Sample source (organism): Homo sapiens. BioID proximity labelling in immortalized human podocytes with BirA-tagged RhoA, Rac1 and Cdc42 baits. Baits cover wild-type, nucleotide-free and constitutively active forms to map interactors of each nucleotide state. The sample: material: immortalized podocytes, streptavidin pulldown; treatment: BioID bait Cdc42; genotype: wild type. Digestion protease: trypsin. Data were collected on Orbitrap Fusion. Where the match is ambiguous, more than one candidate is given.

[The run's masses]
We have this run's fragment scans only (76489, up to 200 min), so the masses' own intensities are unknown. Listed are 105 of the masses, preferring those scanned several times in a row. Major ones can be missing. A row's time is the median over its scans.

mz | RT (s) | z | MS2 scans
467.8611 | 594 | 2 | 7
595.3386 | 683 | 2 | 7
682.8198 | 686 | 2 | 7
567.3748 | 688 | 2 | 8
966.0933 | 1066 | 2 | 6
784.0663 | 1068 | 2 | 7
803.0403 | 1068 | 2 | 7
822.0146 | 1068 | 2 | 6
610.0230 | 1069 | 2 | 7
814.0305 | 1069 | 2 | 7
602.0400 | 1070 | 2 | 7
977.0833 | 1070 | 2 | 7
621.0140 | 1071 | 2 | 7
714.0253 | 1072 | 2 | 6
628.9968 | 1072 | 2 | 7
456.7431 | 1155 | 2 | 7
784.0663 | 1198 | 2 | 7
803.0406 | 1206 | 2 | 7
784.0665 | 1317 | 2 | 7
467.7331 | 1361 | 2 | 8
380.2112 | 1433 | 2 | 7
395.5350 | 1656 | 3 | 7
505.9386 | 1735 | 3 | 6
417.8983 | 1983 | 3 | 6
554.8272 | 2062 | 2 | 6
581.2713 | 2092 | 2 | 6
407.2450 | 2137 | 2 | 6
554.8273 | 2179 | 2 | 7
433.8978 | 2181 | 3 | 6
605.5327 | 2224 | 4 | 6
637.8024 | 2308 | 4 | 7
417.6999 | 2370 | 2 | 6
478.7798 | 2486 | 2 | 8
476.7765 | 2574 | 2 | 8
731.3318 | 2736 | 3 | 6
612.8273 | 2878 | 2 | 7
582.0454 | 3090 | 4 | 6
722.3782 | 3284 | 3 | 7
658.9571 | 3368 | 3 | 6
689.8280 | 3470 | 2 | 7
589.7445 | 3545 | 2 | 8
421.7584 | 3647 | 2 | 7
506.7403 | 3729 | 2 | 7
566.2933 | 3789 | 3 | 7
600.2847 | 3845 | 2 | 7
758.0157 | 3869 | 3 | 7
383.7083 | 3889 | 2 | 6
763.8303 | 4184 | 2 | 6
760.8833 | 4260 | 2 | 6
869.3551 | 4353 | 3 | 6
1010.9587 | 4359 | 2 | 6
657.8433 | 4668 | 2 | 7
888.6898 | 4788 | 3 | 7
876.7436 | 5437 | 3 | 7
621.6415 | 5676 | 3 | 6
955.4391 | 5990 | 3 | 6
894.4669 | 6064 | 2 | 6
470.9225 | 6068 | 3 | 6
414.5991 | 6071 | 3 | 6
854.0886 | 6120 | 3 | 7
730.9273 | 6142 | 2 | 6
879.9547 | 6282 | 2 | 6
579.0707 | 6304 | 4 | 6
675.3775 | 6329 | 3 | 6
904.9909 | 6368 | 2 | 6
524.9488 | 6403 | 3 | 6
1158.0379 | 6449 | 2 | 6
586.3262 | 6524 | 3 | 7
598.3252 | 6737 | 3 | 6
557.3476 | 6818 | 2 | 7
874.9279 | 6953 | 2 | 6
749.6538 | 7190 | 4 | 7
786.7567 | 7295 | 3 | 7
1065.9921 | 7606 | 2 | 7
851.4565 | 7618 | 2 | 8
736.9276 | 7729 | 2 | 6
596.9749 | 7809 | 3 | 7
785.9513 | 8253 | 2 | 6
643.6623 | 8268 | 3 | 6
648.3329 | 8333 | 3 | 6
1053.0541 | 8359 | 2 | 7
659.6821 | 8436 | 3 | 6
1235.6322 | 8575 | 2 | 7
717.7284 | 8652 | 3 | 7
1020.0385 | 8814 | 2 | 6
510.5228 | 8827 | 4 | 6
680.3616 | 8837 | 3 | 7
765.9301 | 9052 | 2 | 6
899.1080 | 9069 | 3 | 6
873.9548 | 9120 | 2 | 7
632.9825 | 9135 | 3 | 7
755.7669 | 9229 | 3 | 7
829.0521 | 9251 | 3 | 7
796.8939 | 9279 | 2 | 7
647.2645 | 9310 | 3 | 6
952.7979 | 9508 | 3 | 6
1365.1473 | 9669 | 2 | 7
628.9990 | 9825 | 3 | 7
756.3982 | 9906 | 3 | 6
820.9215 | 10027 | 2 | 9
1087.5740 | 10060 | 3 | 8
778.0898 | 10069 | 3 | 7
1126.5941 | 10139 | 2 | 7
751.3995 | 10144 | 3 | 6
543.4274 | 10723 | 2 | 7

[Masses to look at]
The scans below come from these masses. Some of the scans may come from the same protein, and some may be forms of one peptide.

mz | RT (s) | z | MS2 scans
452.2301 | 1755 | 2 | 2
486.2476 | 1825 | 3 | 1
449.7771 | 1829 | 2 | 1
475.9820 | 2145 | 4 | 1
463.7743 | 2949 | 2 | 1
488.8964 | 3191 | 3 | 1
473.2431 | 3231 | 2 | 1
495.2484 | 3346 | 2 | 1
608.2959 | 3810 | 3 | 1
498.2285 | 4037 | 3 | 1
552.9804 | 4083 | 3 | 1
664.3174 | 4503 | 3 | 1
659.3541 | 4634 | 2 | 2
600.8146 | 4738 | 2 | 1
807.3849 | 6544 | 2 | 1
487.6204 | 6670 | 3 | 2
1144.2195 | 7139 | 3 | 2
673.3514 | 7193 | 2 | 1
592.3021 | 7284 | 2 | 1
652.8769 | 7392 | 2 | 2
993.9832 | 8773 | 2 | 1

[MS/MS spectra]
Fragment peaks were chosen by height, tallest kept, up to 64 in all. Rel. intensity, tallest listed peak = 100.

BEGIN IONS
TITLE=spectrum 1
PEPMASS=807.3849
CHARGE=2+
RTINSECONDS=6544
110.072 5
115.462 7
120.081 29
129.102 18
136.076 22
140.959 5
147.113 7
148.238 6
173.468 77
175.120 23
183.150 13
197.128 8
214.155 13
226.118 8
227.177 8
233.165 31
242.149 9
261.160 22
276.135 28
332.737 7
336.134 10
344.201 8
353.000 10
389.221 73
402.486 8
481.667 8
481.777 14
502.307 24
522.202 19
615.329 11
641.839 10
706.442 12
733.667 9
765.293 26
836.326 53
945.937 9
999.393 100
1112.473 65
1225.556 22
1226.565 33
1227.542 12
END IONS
Peptide matches:
* IFQILYANEGEC[Carboxymethyl]R, 0.99
From: Rho-associated protein kinase 1 (ROCK1, Q13464)
Interpreted peaks: 120.08 F immonium; 136.08 Y immonium; 175.12 y1; 227.18 int(IL); 233.17 a2; 261.16 b2; 276.14 int(FQ); 336.13 y2; 389.22 b3; 502.31 b4; 522.20 y4; 765.29 y6; 836.33 y7; 999.39 y8; 1112.47 y9; 1225.56 y10; 1226.57 y10 iso1

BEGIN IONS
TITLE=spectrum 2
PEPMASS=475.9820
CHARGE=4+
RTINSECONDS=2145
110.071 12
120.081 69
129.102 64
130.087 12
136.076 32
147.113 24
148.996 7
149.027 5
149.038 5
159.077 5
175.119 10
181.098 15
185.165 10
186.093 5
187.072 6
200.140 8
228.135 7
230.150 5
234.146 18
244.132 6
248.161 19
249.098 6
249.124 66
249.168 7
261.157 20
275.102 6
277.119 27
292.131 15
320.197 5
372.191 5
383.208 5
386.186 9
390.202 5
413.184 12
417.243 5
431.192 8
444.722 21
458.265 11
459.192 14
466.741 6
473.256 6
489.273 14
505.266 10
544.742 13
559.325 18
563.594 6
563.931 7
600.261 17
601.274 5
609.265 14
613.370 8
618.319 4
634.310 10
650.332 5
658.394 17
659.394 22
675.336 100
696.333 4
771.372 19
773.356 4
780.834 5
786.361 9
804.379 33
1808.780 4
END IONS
Peptide matches:
* VLKGNTAEGC[Carboxymethyl]VHETQEK, 0.99
From: Myb-binding protein 1A (MYBBP1A, Q9BQG0)
Interpreted peaks: 110.07 H immonium; 129.10 y1-H2O; 130.09 y1-NH3; 147.11 y1; 185.17 a2; 244.13 y4-H2O 2+; 386.19 y6 2+; 505.27 y4; 544.74 y9 2+; 563.59 y15 3+; 563.93 y15 3+ iso1; 600.26 y10-H2O 2+; 609.27 y10 2+; 613.37 b6; 634.31 y5; 771.37 y6; 780.83 y14 2+; 804.38 b15-H2O 2+

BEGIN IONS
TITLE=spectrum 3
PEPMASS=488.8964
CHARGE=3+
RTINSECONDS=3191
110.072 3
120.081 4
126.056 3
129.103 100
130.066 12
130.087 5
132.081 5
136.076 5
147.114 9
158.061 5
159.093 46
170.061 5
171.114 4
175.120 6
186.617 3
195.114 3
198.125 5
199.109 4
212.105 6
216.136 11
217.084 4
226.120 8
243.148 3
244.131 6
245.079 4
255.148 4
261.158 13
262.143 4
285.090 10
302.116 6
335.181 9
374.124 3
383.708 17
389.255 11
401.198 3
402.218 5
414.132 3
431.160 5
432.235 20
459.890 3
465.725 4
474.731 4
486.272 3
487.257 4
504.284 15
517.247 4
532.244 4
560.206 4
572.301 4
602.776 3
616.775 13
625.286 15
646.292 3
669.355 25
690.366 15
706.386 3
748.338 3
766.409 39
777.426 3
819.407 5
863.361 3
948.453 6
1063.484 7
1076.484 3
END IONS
Peptide matches:
* SKWDEEWDKNK, 0.99
From: Clathrin interactor 1 (CLINT1, Q14677)
Interpreted peaks: 129.10 y1-H2O; 130.09 y1-NH3; 147.11 y1; 159.09 W immonium; 186.62 y3-NH3 2+; 198.13 b2-H2O; 199.11 b2-NH3; 216.14 b2; 243.15 y2-H2O; 244.13 y2-NH3; 261.16 y2; 374.12 int(DEE); 389.26 y3; 401.20 y6-H2O 2+; 402.22 b3; 431.16 int(WDE); 459.89 y10 3+; 465.73 y7-H2O 2+; 474.73 y7 2+; 486.27 y4-H2O; 487.26 y4-NH3; 504.28 y4; 517.25 b4; 532.24 y8 2+; 560.21 int(WDEE); 602.78 b9 2+; 616.78 y9-NH3 2+; 625.29 y9 2+; 646.29 b5; 690.37 y5; 819.41 y6; 948.45 y7; 1063.48 y8

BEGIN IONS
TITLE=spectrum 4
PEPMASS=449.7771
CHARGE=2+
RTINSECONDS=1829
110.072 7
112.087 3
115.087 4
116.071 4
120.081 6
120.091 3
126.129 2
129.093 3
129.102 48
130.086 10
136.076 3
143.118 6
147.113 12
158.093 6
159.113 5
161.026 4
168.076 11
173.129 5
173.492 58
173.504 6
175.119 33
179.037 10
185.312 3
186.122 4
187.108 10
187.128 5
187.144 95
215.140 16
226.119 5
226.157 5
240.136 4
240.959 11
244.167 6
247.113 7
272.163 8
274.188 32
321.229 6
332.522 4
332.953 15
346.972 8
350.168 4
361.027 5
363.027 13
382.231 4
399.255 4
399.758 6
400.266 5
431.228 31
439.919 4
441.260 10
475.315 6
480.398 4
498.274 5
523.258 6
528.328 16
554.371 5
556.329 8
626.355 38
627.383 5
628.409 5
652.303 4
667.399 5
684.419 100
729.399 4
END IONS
Peptide matches:
* TLGVQRPK, 0.99
From: Myb-binding protein 1A (MYBBP1A, Q9BQG0)
Interpreted peaks: 112.09 R-NH3 immonium; 129.10 y1-H2O; 130.09 y1-NH3; 147.11 y1; 187.14 a2; 215.14 b2; 226.16 y2-H2O; 244.17 y2; 272.16 b3; 399.26 y7 2+; 400.27 y3; 441.26 int(GVQR); 528.33 y4; 667.40 y6-NH3; 684.42 y6

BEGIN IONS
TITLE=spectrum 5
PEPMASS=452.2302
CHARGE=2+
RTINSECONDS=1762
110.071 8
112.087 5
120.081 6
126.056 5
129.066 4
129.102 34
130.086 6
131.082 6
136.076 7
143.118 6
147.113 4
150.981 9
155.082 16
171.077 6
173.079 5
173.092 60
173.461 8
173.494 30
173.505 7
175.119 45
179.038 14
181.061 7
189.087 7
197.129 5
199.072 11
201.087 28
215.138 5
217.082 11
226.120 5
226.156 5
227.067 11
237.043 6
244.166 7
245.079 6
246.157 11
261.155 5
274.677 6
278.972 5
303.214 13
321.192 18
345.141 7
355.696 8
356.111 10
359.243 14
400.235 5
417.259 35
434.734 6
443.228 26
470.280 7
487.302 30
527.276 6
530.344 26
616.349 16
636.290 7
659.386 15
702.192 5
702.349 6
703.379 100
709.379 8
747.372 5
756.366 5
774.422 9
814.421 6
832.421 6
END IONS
Peptide matches:
* AESEQLAR, 0.99
From: Rho-associated protein kinase 1 (ROCK1, Q13464)
Interpreted peaks: 112.09 R-NH3 immonium; 173.09 a2; 175.12 y1; 189.09 int(ES-CO); 199.07 int(ES-H2O); 201.09 b2; 217.08 int(ES); 246.16 y2; 345.14 int(SEQ); 359.24 y3; 443.23 prec-H2O 2+; 470.28 y4-NH3; 487.30 y4; 616.35 y5; 703.38 y6; 814.42 y7-H2O; 832.42 y7

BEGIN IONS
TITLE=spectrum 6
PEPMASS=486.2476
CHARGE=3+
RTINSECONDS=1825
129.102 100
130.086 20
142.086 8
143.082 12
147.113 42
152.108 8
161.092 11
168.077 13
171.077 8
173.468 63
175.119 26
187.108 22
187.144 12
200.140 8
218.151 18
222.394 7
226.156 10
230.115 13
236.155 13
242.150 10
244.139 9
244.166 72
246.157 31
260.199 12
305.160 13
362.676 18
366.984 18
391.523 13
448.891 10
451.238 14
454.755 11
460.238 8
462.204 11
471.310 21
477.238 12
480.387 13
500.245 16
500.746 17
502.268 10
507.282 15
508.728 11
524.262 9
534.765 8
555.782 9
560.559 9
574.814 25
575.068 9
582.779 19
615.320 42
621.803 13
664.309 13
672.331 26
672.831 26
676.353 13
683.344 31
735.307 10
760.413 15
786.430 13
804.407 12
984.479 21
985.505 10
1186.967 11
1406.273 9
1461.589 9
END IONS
Peptide matches:
* LTDK[Carboxymethyl]HQSIEEAK, 0.30
From: Rho-associated protein kinase 1 (ROCK1, Q13464), if the peptide is right
Interpreted peaks: 129.10 y1-H2O; 130.09 y1-NH3; 147.11 y1; 187.14 a2; 200.14 y2-H2O; 218.15 y2; 555.78 b9 2+; 621.80 y10 2+; 672.33 y11 2+; 672.83 y11 2+ iso1; 676.35 y6; 804.41 y7

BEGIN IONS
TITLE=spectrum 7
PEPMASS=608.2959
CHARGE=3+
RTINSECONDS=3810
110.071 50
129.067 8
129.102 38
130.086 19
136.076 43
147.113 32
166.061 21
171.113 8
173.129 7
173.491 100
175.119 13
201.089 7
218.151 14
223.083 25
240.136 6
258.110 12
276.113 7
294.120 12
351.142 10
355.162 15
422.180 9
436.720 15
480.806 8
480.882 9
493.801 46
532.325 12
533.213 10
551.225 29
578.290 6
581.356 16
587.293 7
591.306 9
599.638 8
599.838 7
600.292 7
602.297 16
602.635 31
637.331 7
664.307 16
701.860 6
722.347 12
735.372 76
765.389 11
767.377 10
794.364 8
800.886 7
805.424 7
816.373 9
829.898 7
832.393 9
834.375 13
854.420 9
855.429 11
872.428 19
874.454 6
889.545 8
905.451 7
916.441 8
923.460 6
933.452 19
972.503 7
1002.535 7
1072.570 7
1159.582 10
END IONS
Peptide matches:
* [Formyl]-HGAGAEISTVHPEQYAK, 0.85
From: Phosphatidylinositol 5-phosphate 4-kinase type-2 gamma (PIP4K2C, Q8TBX8)
Interpreted peaks: 110.07 H immonium; 129.07 int(GA); 129.10 y1-H2O; 130.09 y1-NH3; 136.08 Y immonium; 147.11 y1; 166.06 b1; 201.09 int(AE); 218.15 y2; 223.08 b2; 258.11 int(EQ); 276.11 b6 2+; 294.12 b3; 351.14 b4; 355.16 int(PEQ); 422.18 b5; 436.72 y7 2+; 533.21 b6-H2O; 551.23 b6; 602.30 prec-H2O 3+; 602.64 prec-H2O 3+ iso1; 664.31 b7; 735.37 y6; 765.39 y14 2+; 794.36 b15-H2O 2+; 834.38 b9-H2O; 854.42 y7-H2O; 872.43 y7; 933.45 b10-H2O; 1159.58 y10

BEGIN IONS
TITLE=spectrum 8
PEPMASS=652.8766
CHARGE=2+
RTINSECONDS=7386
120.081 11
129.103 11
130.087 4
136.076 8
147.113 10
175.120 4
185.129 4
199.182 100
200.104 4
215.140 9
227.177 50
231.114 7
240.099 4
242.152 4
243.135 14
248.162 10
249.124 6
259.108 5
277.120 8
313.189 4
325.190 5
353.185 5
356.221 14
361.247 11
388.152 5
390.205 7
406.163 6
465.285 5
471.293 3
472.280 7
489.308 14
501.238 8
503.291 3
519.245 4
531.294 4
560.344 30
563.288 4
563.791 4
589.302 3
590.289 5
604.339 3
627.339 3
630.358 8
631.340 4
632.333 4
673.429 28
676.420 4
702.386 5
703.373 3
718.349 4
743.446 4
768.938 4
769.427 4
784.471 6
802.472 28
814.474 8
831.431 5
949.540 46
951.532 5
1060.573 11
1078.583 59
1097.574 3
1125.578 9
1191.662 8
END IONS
Peptide matches:
* LLEFELAQLTK, 0.99
From: Rho-associated protein kinase 1 (ROCK1, Q13464)
Interpreted peaks: 120.08 F immonium; 129.10 y1-H2O; 130.09 y1-NH3; 147.11 y1; 185.13 int(LA); 199.18 a2; 200.10 int(AQ); 215.14 int(LT); 227.18 b2; 242.15 int(QL); 243.14 int(LE); 248.16 y2; 249.12 int(EF-CO); 259.11 int(EF-H2O); 277.12 int(EF); 313.19 int(LAQ); 356.22 b3; 361.25 y3; 388.15 int(EFE-H2O); 390.21 int(LEF); 406.16 int(EFE); 471.29 y4-H2O; 472.28 y4-NH3; 489.31 y4; 503.29 b4; 519.25 int(LEFE); 560.34 y5; 604.34 a5; 632.33 b5; 673.43 y6; 802.47 y7; 949.54 y8; 1060.57 y9-H2O; 1078.58 y9; 1191.66 y10

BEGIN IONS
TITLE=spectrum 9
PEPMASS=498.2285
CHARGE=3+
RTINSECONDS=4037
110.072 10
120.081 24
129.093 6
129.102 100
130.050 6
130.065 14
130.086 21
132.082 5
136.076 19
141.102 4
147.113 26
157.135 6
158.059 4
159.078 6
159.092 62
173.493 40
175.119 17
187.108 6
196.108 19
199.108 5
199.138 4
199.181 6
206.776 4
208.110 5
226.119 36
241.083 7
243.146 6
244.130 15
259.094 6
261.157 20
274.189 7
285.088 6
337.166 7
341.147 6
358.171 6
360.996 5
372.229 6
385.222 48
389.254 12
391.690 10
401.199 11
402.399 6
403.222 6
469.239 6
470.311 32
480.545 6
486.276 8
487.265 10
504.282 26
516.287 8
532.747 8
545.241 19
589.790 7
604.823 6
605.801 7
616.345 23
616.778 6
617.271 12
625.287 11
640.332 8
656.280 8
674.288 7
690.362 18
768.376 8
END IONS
Relative to scan 3, the neutral mass is about 28.00 Da heavier. The peaks in common include scan 3's y1, y2, y3, y4, y5 and y9 2+. Moved by the same mass, divided by the ion's charge: scan 3's b2 to 244.13, b4 to 545.24, b5 to 674.29, b9 2+ to 616.78.
Peptide matches:
* [Formyl]-SKWDEEWDKNK, 0.80
* S[Formyl]KWDEEWDKNK, 0.05
The fragments leave the site open.
From: Clathrin interactor 1 (CLINT1, Q14677)
Interpreted peaks, taking the likeliest candidate: 129.10 y1-H2O; 130.09 y1-NH3; 147.11 y1; 159.09 W immonium; 226.12 b2-H2O; 243.15 y2-H2O; 244.13 b2; 261.16 y2; 337.17 y5-NH3 2+; 372.23 y3-NH3; 389.25 y3; 401.20 y6-H2O 2+; 486.28 y4-H2O; 504.28 y4; 545.24 b4; 616.78 b9 2+; 625.29 y9 2+; 656.28 b5-H2O; 674.29 b5; 690.36 y5

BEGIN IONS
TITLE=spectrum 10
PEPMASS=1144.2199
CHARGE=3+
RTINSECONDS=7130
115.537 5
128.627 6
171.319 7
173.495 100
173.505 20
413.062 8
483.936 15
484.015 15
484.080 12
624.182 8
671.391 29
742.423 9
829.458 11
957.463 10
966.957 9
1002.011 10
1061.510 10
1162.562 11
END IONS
Peptide matches:
* VLSSC[Carboxymethyl]PQAGEATLLAPSTEAGGGLTC[Carboxymethyl]ASAPQGTLR, 0.60
From: DNA-directed RNA polymerase I subunit RPA34 (POLR1G, O15446), if the peptide is right
Interpreted peaks: 671.39 y6; 742.42 y7; 829.46 y8; 957.46 y20-H2O 2+; 1061.51 y10; 1162.56 y11

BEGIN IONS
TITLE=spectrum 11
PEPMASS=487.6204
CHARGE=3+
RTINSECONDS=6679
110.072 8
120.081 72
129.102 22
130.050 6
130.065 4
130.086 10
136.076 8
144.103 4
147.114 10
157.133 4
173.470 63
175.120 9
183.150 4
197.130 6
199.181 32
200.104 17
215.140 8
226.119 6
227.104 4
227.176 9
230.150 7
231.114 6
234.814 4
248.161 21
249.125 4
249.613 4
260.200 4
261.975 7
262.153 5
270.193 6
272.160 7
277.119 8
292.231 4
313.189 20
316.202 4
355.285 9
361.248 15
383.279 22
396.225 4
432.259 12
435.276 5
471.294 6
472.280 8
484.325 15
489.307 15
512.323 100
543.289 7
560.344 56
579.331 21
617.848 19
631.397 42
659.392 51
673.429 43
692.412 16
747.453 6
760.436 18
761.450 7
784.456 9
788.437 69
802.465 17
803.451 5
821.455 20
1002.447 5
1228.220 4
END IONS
Against scan 8, this peptide measures about 156.10 Da heavier. The peaks in common include scan 8's y1, y2, y3, y4, y5, y6 and y7. Shifted by that mass: scan 8's b2 to 383.28 (b3 here), b3 to 512.32 (b4 here), b4 to 659.39 (b5 here), b5 to 788.44 (b6 here).
Peptide matches:
* RLLEFELAQLTK, 0.99
From: Rho-associated protein kinase 1 (ROCK1, Q13464)
Interpreted peaks: 120.08 F immonium; 129.10 y1-H2O; 130.09 y1-NH3; 147.11 y1; 197.13 int(LT-H2O); 200.10 int(AQ); 215.14 int(LT); 230.15 y2-H2O; 248.16 y2; 249.13 int(EF-CO); 270.19 b2; 272.16 y5-NH3 2+; 277.12 int(EF); 313.19 int(LAQ); 355.29 a3; 361.25 y3; 383.28 b3; 471.29 y4-H2O; 472.28 y4-NH3; 484.33 a4; 489.31 y4; 512.32 b4; 560.34 y5; 631.40 a5; 659.39 b5; 673.43 y6; 760.44 a6; 784.46 y7-H2O; 788.44 b6; 802.47 y7
Likely co-fragmented peptide: LIIGDKEIFGISR (3+), giving 175.12 y1; 227.18 b2; 262.15 y2; 432.26 y4; 579.33 y5; 692.41 y6; 821.46 y7

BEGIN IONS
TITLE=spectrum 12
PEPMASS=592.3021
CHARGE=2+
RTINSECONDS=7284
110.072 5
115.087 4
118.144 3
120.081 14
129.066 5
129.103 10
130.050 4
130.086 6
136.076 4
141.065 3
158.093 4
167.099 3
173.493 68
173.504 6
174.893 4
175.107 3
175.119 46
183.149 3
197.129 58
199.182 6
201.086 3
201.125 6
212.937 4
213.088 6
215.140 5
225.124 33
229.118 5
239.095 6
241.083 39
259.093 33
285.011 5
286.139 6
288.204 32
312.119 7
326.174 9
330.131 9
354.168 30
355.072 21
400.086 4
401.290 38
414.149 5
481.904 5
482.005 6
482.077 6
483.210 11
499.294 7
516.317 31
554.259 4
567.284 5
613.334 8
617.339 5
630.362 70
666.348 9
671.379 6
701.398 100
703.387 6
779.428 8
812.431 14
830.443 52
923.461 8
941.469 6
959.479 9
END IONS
Peptide matches:
* [Gln->pyro-Glu]-QLEEANDLLR, 0.99
From: Rho-associated protein kinase 1 (ROCK1, Q13464)
Interpreted peaks: 158.09 y1-NH3; 175.12 y1; 197.13 a2; 201.09 int(EA); 201.13 int(DL-CO); 225.12 b2; 229.12 int(DL); 241.08 int(EE-H2O); 259.09 int(EE); 288.20 y2; 312.12 int(EEA-H2O); 326.17 a3; 330.13 int(EEA); 354.17 b3; 401.29 y3; 483.21 b4; 499.29 y4-NH3; 516.32 y4; 613.33 y5-NH3; 630.36 y5; 701.40 y6; 812.43 y7-H2O; 830.44 y7; 941.47 y8-H2O; 959.48 y8

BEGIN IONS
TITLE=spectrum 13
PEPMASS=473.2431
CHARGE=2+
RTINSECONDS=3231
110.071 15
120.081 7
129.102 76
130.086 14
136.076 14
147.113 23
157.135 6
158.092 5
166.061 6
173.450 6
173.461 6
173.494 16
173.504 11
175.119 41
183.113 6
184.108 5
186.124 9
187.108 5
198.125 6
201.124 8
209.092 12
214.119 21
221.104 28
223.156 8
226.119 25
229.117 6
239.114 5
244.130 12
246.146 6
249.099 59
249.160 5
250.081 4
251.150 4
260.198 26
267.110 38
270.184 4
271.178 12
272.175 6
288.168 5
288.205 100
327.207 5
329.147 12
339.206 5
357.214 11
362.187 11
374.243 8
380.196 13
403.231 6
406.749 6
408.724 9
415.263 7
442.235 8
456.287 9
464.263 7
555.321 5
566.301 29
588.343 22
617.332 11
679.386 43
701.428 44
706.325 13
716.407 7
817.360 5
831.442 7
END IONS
Peptide matches:
* EHIYDLR, 0.99
From: Clathrin interactor 1 (CLINT1, Q14677)
Interpreted peaks: 110.07 H immonium; 136.08 Y immonium; 158.09 y1-NH3; 175.12 y1; 201.12 int(DL-CO); 223.16 int(HI-CO); 229.12 int(DL); 239.11 a2; 249.10 b2-H2O; 251.15 int(HI); 267.11 b2; 271.18 y2-NH3; 288.21 y2; 362.19 b3-H2O; 380.20 b3; 403.23 y3; 408.72 y6 2+; 566.30 y4; 679.39 y5

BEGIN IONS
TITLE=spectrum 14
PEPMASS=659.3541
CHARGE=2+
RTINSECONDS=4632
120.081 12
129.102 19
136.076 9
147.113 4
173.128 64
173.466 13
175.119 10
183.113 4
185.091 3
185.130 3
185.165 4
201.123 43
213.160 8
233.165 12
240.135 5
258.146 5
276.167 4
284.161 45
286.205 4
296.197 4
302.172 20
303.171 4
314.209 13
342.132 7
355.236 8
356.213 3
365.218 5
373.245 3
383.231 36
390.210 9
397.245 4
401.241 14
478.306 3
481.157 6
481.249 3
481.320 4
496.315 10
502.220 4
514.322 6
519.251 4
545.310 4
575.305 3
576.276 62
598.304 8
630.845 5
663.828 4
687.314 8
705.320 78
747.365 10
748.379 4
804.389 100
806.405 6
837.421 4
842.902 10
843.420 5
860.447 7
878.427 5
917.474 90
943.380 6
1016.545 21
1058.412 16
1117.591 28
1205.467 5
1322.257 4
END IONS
Peptide matches:
* SITVLVEGENTR, 0.99
From: DNA replication licensing factor MCM7 (MCM7, P33993)
Interpreted peaks: 173.13 a2; 175.12 y1; 183.11 b2-H2O; 185.17 int(VL-CO); 201.12 b2; 213.16 int(VL); 276.17 y2; 284.16 b3-H2O; 296.20 int(ITV-H2O); 302.17 b3; 314.21 int(ITV); 373.25 a4; 383.23 b4-H2O; 390.21 y3; 401.24 b4; 496.32 b5-H2O; 502.22 y4-NH3; 514.32 b5; 519.25 y4; 576.28 y5; 687.31 y6-H2O; 705.32 y6; 804.39 y7; 917.47 y8; 1016.55 y9; 1117.59 y10

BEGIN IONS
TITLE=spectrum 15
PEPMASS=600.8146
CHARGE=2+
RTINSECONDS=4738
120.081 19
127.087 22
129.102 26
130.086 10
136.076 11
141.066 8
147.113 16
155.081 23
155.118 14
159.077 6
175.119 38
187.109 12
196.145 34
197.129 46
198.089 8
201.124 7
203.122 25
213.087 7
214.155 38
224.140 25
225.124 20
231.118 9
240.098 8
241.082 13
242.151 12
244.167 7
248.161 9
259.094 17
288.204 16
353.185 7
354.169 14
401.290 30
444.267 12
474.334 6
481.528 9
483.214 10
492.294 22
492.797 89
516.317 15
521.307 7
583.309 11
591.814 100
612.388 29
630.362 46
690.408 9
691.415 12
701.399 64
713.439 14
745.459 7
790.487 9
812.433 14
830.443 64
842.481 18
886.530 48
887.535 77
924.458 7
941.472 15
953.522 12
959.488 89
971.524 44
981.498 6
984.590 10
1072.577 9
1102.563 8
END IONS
Against scan 12, the neutral mass is about 17.03 Da heavier. Shared peaks include scan 12's y1, y2, y3, y4, y5, y6, y7 and y8. Moved by the same mass: that scan's b2 to 242.15.
Peptide matches:
* QLEEANDLLR, 0.99
From: Rho-associated protein kinase 1 (ROCK1, Q13464)
Interpreted peaks: 175.12 y1; 214.16 a2; 224.14 b2-H2O; 225.12 b2-NH3; 241.08 int(EE-H2O); 242.15 b2; 259.09 int(EE); 288.20 y2; 353.19 b3-H2O; 354.17 b3-NH3; 401.29 y3; 483.21 b4-NH3; 516.32 y4; 591.81 prec-H2O 2+; 630.36 y5; 701.40 y6; 812.43 y7-H2O; 830.44 y7; 941.47 y8-H2O; 959.49 y8; 1072.58 y9

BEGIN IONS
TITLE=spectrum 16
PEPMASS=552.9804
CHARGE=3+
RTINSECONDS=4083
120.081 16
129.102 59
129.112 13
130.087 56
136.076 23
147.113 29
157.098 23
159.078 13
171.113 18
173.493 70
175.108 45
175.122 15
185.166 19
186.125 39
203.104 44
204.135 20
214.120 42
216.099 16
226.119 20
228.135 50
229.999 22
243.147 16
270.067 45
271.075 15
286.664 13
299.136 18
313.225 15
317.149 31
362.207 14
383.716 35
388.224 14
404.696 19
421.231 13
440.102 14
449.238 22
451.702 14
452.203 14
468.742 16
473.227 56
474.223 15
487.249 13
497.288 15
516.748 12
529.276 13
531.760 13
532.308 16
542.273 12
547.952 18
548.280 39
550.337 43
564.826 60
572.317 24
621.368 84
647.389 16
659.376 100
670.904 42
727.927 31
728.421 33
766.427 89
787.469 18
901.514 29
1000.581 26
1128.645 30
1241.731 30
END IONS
Peptide matches:
* TTNVLGAVNKPLSSAGK, 0.99
From: Sister chromatid cohesion protein PDS5 homolog B (PDS5B, Q9NTI5)
Interpreted peaks: 129.10 y1-H2O; 130.09 y1-NH3; 147.11 y1; 175.11 a2; 186.13 y2-H2O; 203.10 b2; 204.14 y2; 216.10 int(SAG); 228.14 int(GAV); 299.14 b3-H2O; 317.15 b3; 362.21 y4; 449.24 y5; 564.83 y12 2+; 621.37 y13 2+; 659.38 y7; 670.90 y14 2+; 727.93 y15 2+; 787.47 y8; 901.51 y9; 1000.58 y10; 1128.65 y12; 1241.73 y13

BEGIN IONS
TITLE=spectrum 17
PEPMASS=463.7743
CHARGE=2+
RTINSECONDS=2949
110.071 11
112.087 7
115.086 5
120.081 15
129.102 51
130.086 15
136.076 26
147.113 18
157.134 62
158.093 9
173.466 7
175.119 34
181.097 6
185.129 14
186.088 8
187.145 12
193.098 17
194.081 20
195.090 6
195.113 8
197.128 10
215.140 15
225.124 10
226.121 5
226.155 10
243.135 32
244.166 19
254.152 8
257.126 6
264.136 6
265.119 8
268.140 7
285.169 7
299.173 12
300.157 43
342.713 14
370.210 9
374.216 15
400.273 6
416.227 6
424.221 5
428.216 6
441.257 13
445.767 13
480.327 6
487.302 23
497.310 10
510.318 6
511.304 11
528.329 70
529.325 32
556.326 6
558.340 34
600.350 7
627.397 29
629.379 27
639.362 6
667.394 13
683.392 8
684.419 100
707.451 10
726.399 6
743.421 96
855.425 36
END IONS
Compared with scan 4, the neutral mass is about 27.99 Da heavier. The peaks in common include that scan's y1, y2, y3, y4 and y6. Shifted by that mass: scan 4's b2 to 243.14, b3 to 300.16.
Peptide matches:
* [Formyl]-TLGVQRPK, 0.85
From: Myb-binding protein 1A (MYBBP1A, Q9BQG0)
Interpreted peaks: 112.09 R-NH3 immonium; 129.10 y1-H2O; 130.09 y1-NH3; 147.11 y1; 215.14 a2; 225.12 b2-H2O; 226.16 y2-H2O; 243.14 b2; 244.17 y2; 300.16 b3; 342.71 y6 2+; 400.27 y3; 441.26 int(GVQR); 510.32 y4-H2O; 511.30 y4-NH3; 528.33 y4; 627.40 y5; 667.39 y6-NH3; 683.39 b6; 684.42 y6

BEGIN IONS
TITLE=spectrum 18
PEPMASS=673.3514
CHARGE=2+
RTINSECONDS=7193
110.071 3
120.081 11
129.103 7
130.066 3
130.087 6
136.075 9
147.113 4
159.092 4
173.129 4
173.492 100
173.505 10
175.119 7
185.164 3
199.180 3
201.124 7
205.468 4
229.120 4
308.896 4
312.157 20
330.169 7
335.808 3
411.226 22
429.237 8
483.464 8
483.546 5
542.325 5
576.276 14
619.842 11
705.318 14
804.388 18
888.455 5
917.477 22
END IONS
Relative to scan 14, this peptide measures about 27.99 Da heavier. The peaks in common include that scan's y1, y5, y6, y7 and y8. Moved by the same mass: that scan's b2 to 229.12, b3 to 330.17, b4 to 429.24, b5 to 542.33.
Peptide matches:
* [Formyl]-SITVLVEGENTR, 0.75
* S[Formyl]ITVLVEGENTR, 0.05
* SIT[Formyl]VLVEGENTR, 0.05
The fragments leave the site open.
From: DNA replication licensing factor MCM7 (MCM7, P33993)
Interpreted peaks, taking the likeliest candidate: 175.12 y1; 201.12 a2; 229.12 b2; 312.16 b3-H2O; 330.17 b3; 411.23 b4-H2O; 429.24 b4; 542.33 b5; 576.28 y5; 705.32 y6; 804.39 y7; 917.48 y8

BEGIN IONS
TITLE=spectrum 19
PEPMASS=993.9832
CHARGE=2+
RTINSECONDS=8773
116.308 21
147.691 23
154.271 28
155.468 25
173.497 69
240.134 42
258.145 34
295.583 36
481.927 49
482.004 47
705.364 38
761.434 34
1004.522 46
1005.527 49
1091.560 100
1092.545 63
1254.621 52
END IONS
Peptide matches:
* GLSVNDFYSGLESSGWLR, 0.90
From: Phosphatidylinositol-3,5-bisphosphate 3-phosphatase MTMR6 (MTMR6, Q9Y217)
Interpreted peaks: 240.13 b3-H2O; 258.15 b3; 705.36 y6; 1004.52 y9; 1005.53 y9 iso1; 1091.56 y10; 1254.62 y11

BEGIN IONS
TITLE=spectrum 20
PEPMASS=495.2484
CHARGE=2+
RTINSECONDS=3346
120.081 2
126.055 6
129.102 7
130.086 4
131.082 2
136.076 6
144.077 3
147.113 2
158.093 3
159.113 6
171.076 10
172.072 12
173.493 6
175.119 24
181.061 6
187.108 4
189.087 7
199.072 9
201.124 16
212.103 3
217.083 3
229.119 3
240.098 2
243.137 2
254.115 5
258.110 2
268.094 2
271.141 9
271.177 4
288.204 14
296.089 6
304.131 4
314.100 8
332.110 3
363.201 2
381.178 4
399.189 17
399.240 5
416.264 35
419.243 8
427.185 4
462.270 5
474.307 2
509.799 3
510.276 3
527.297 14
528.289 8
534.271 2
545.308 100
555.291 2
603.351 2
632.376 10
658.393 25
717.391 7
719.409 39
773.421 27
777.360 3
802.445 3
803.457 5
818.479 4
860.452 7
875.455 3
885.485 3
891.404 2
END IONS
Peptide matches:
* ESDIEQLR, 0.99
From: Rho-associated protein kinase 1 (ROCK1, Q13464)
Interpreted peaks: 158.09 y1-NH3; 175.12 y1; 189.09 a2; 199.07 b2-H2O; 201.12 int(DI-CO); 217.08 b2; 229.12 int(DI); 240.10 int(EQ-H2O); 243.14 int(IE); 258.11 int(EQ); 271.18 y2-NH3; 288.20 y2; 314.10 b3-H2O; 332.11 b3; 399.24 y3-NH3; 416.26 y3; 427.19 b4-H2O; 527.30 y4-H2O; 545.31 y4; 658.39 y5; 773.42 y6; 860.45 y7

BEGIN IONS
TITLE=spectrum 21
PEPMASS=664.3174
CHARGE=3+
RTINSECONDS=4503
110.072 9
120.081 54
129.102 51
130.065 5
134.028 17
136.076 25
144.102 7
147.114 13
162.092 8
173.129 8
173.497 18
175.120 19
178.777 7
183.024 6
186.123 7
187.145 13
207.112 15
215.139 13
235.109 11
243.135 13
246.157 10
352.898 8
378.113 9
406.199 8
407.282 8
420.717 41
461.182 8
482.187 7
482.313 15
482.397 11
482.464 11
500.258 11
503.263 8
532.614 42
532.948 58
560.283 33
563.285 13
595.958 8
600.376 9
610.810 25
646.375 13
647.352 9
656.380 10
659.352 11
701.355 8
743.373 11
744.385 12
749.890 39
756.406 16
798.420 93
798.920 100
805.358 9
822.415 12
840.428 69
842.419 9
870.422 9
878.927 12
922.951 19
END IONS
Peptide matches:
* FSC[Carboxymethyl]PPNFTAKPPASESPR, 0.90
From: DNA-directed RNA polymerase I subunit RPA34 (POLR1G, O15446)
Interpreted peaks: 120.08 F immonium; 175.12 y1; 207.11 a2; 235.11 b2; 378.11 b3-H2O; 420.72 y8 2+; 532.61 y15 3+; 532.95 y15 3+ iso1; 659.35 int(PNFTAK); 701.36 y13 2+; 743.37 y7; 749.89 y14 2+; 798.42 y15 2+; 798.92 y15 2+ iso1; 822.42 y8-H2O; 840.43 y8; 870.42 y16-NH3 2+; 878.93 y16 2+

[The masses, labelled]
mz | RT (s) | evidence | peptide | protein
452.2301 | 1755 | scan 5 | AESEQLAR | ROCK1
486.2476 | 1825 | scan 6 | LTDK[Carboxymethyl]HQSIEEAK (only a guess) | ROCK1, if the peptide is right
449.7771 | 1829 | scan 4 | TLGVQRPK | MYBBP1A
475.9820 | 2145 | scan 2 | VLKGNTAEGC[Carboxymethyl]VHETQEK | MYBBP1A
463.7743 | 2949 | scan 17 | [Formyl]-TLGVQRPK | MYBBP1A
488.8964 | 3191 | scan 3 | SKWDEEWDKNK | CLINT1
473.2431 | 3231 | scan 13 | EHIYDLR | CLINT1
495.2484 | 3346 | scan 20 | ESDIEQLR | ROCK1
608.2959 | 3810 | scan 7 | [Formyl]-HGAGAEISTVHPEQYAK | PIP4K2C
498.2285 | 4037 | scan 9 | [Formyl]-SKWDEEWDKNK (site uncertain) | CLINT1
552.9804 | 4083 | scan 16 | TTNVLGAVNKPLSSAGK | PDS5B
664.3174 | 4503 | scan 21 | FSC[Carboxymethyl]PPNFTAKPPASESPR | POLR1G
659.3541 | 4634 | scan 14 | SITVLVEGENTR | MCM7
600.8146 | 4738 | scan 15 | QLEEANDLLR | ROCK1
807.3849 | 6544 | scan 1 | IFQILYANEGEC[Carboxymethyl]R | ROCK1
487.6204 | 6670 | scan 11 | RLLEFELAQLTK | ROCK1
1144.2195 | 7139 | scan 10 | VLSSC[Carboxymethyl]PQAGEATLLAPSTEAGGGLTC[Carboxymethyl]ASAPQGTLR (uncertain) | POLR1G, if the peptide is right
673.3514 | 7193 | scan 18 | [Formyl]-SITVLVEGENTR (site uncertain) | MCM7
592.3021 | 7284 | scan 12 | [Gln->pyro-Glu]-QLEEANDLLR | ROCK1
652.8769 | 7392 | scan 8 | LLEFELAQLTK | ROCK1
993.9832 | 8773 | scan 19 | GLSVNDFYSGLESSGWLR | MTMR6

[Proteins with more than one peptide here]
- Scans 1, 5, 8, 11, 12, 15 and 20: 6 peptides of Rho-associated protein kinase 1 (ROCK1, Q13464). These scans cover residues 546-555, 819-830, 899-906, 1084-1091 and 1195-1207 of its 1354 residues. Scan 6 may belong here too.
- Scans 2, 4 and 17: 2 peptides of Myb-binding protein 1A (MYBBP1A, Q9BQG0). These scans cover residues 933-949 and 1141-1148 of its 1328 residues.
- Scans 3, 9 and 13: 2 peptides of Clathrin interactor 1 (CLINT1, Q14677). These scans cover residues 103-109 and 182-192 of its 625 residues.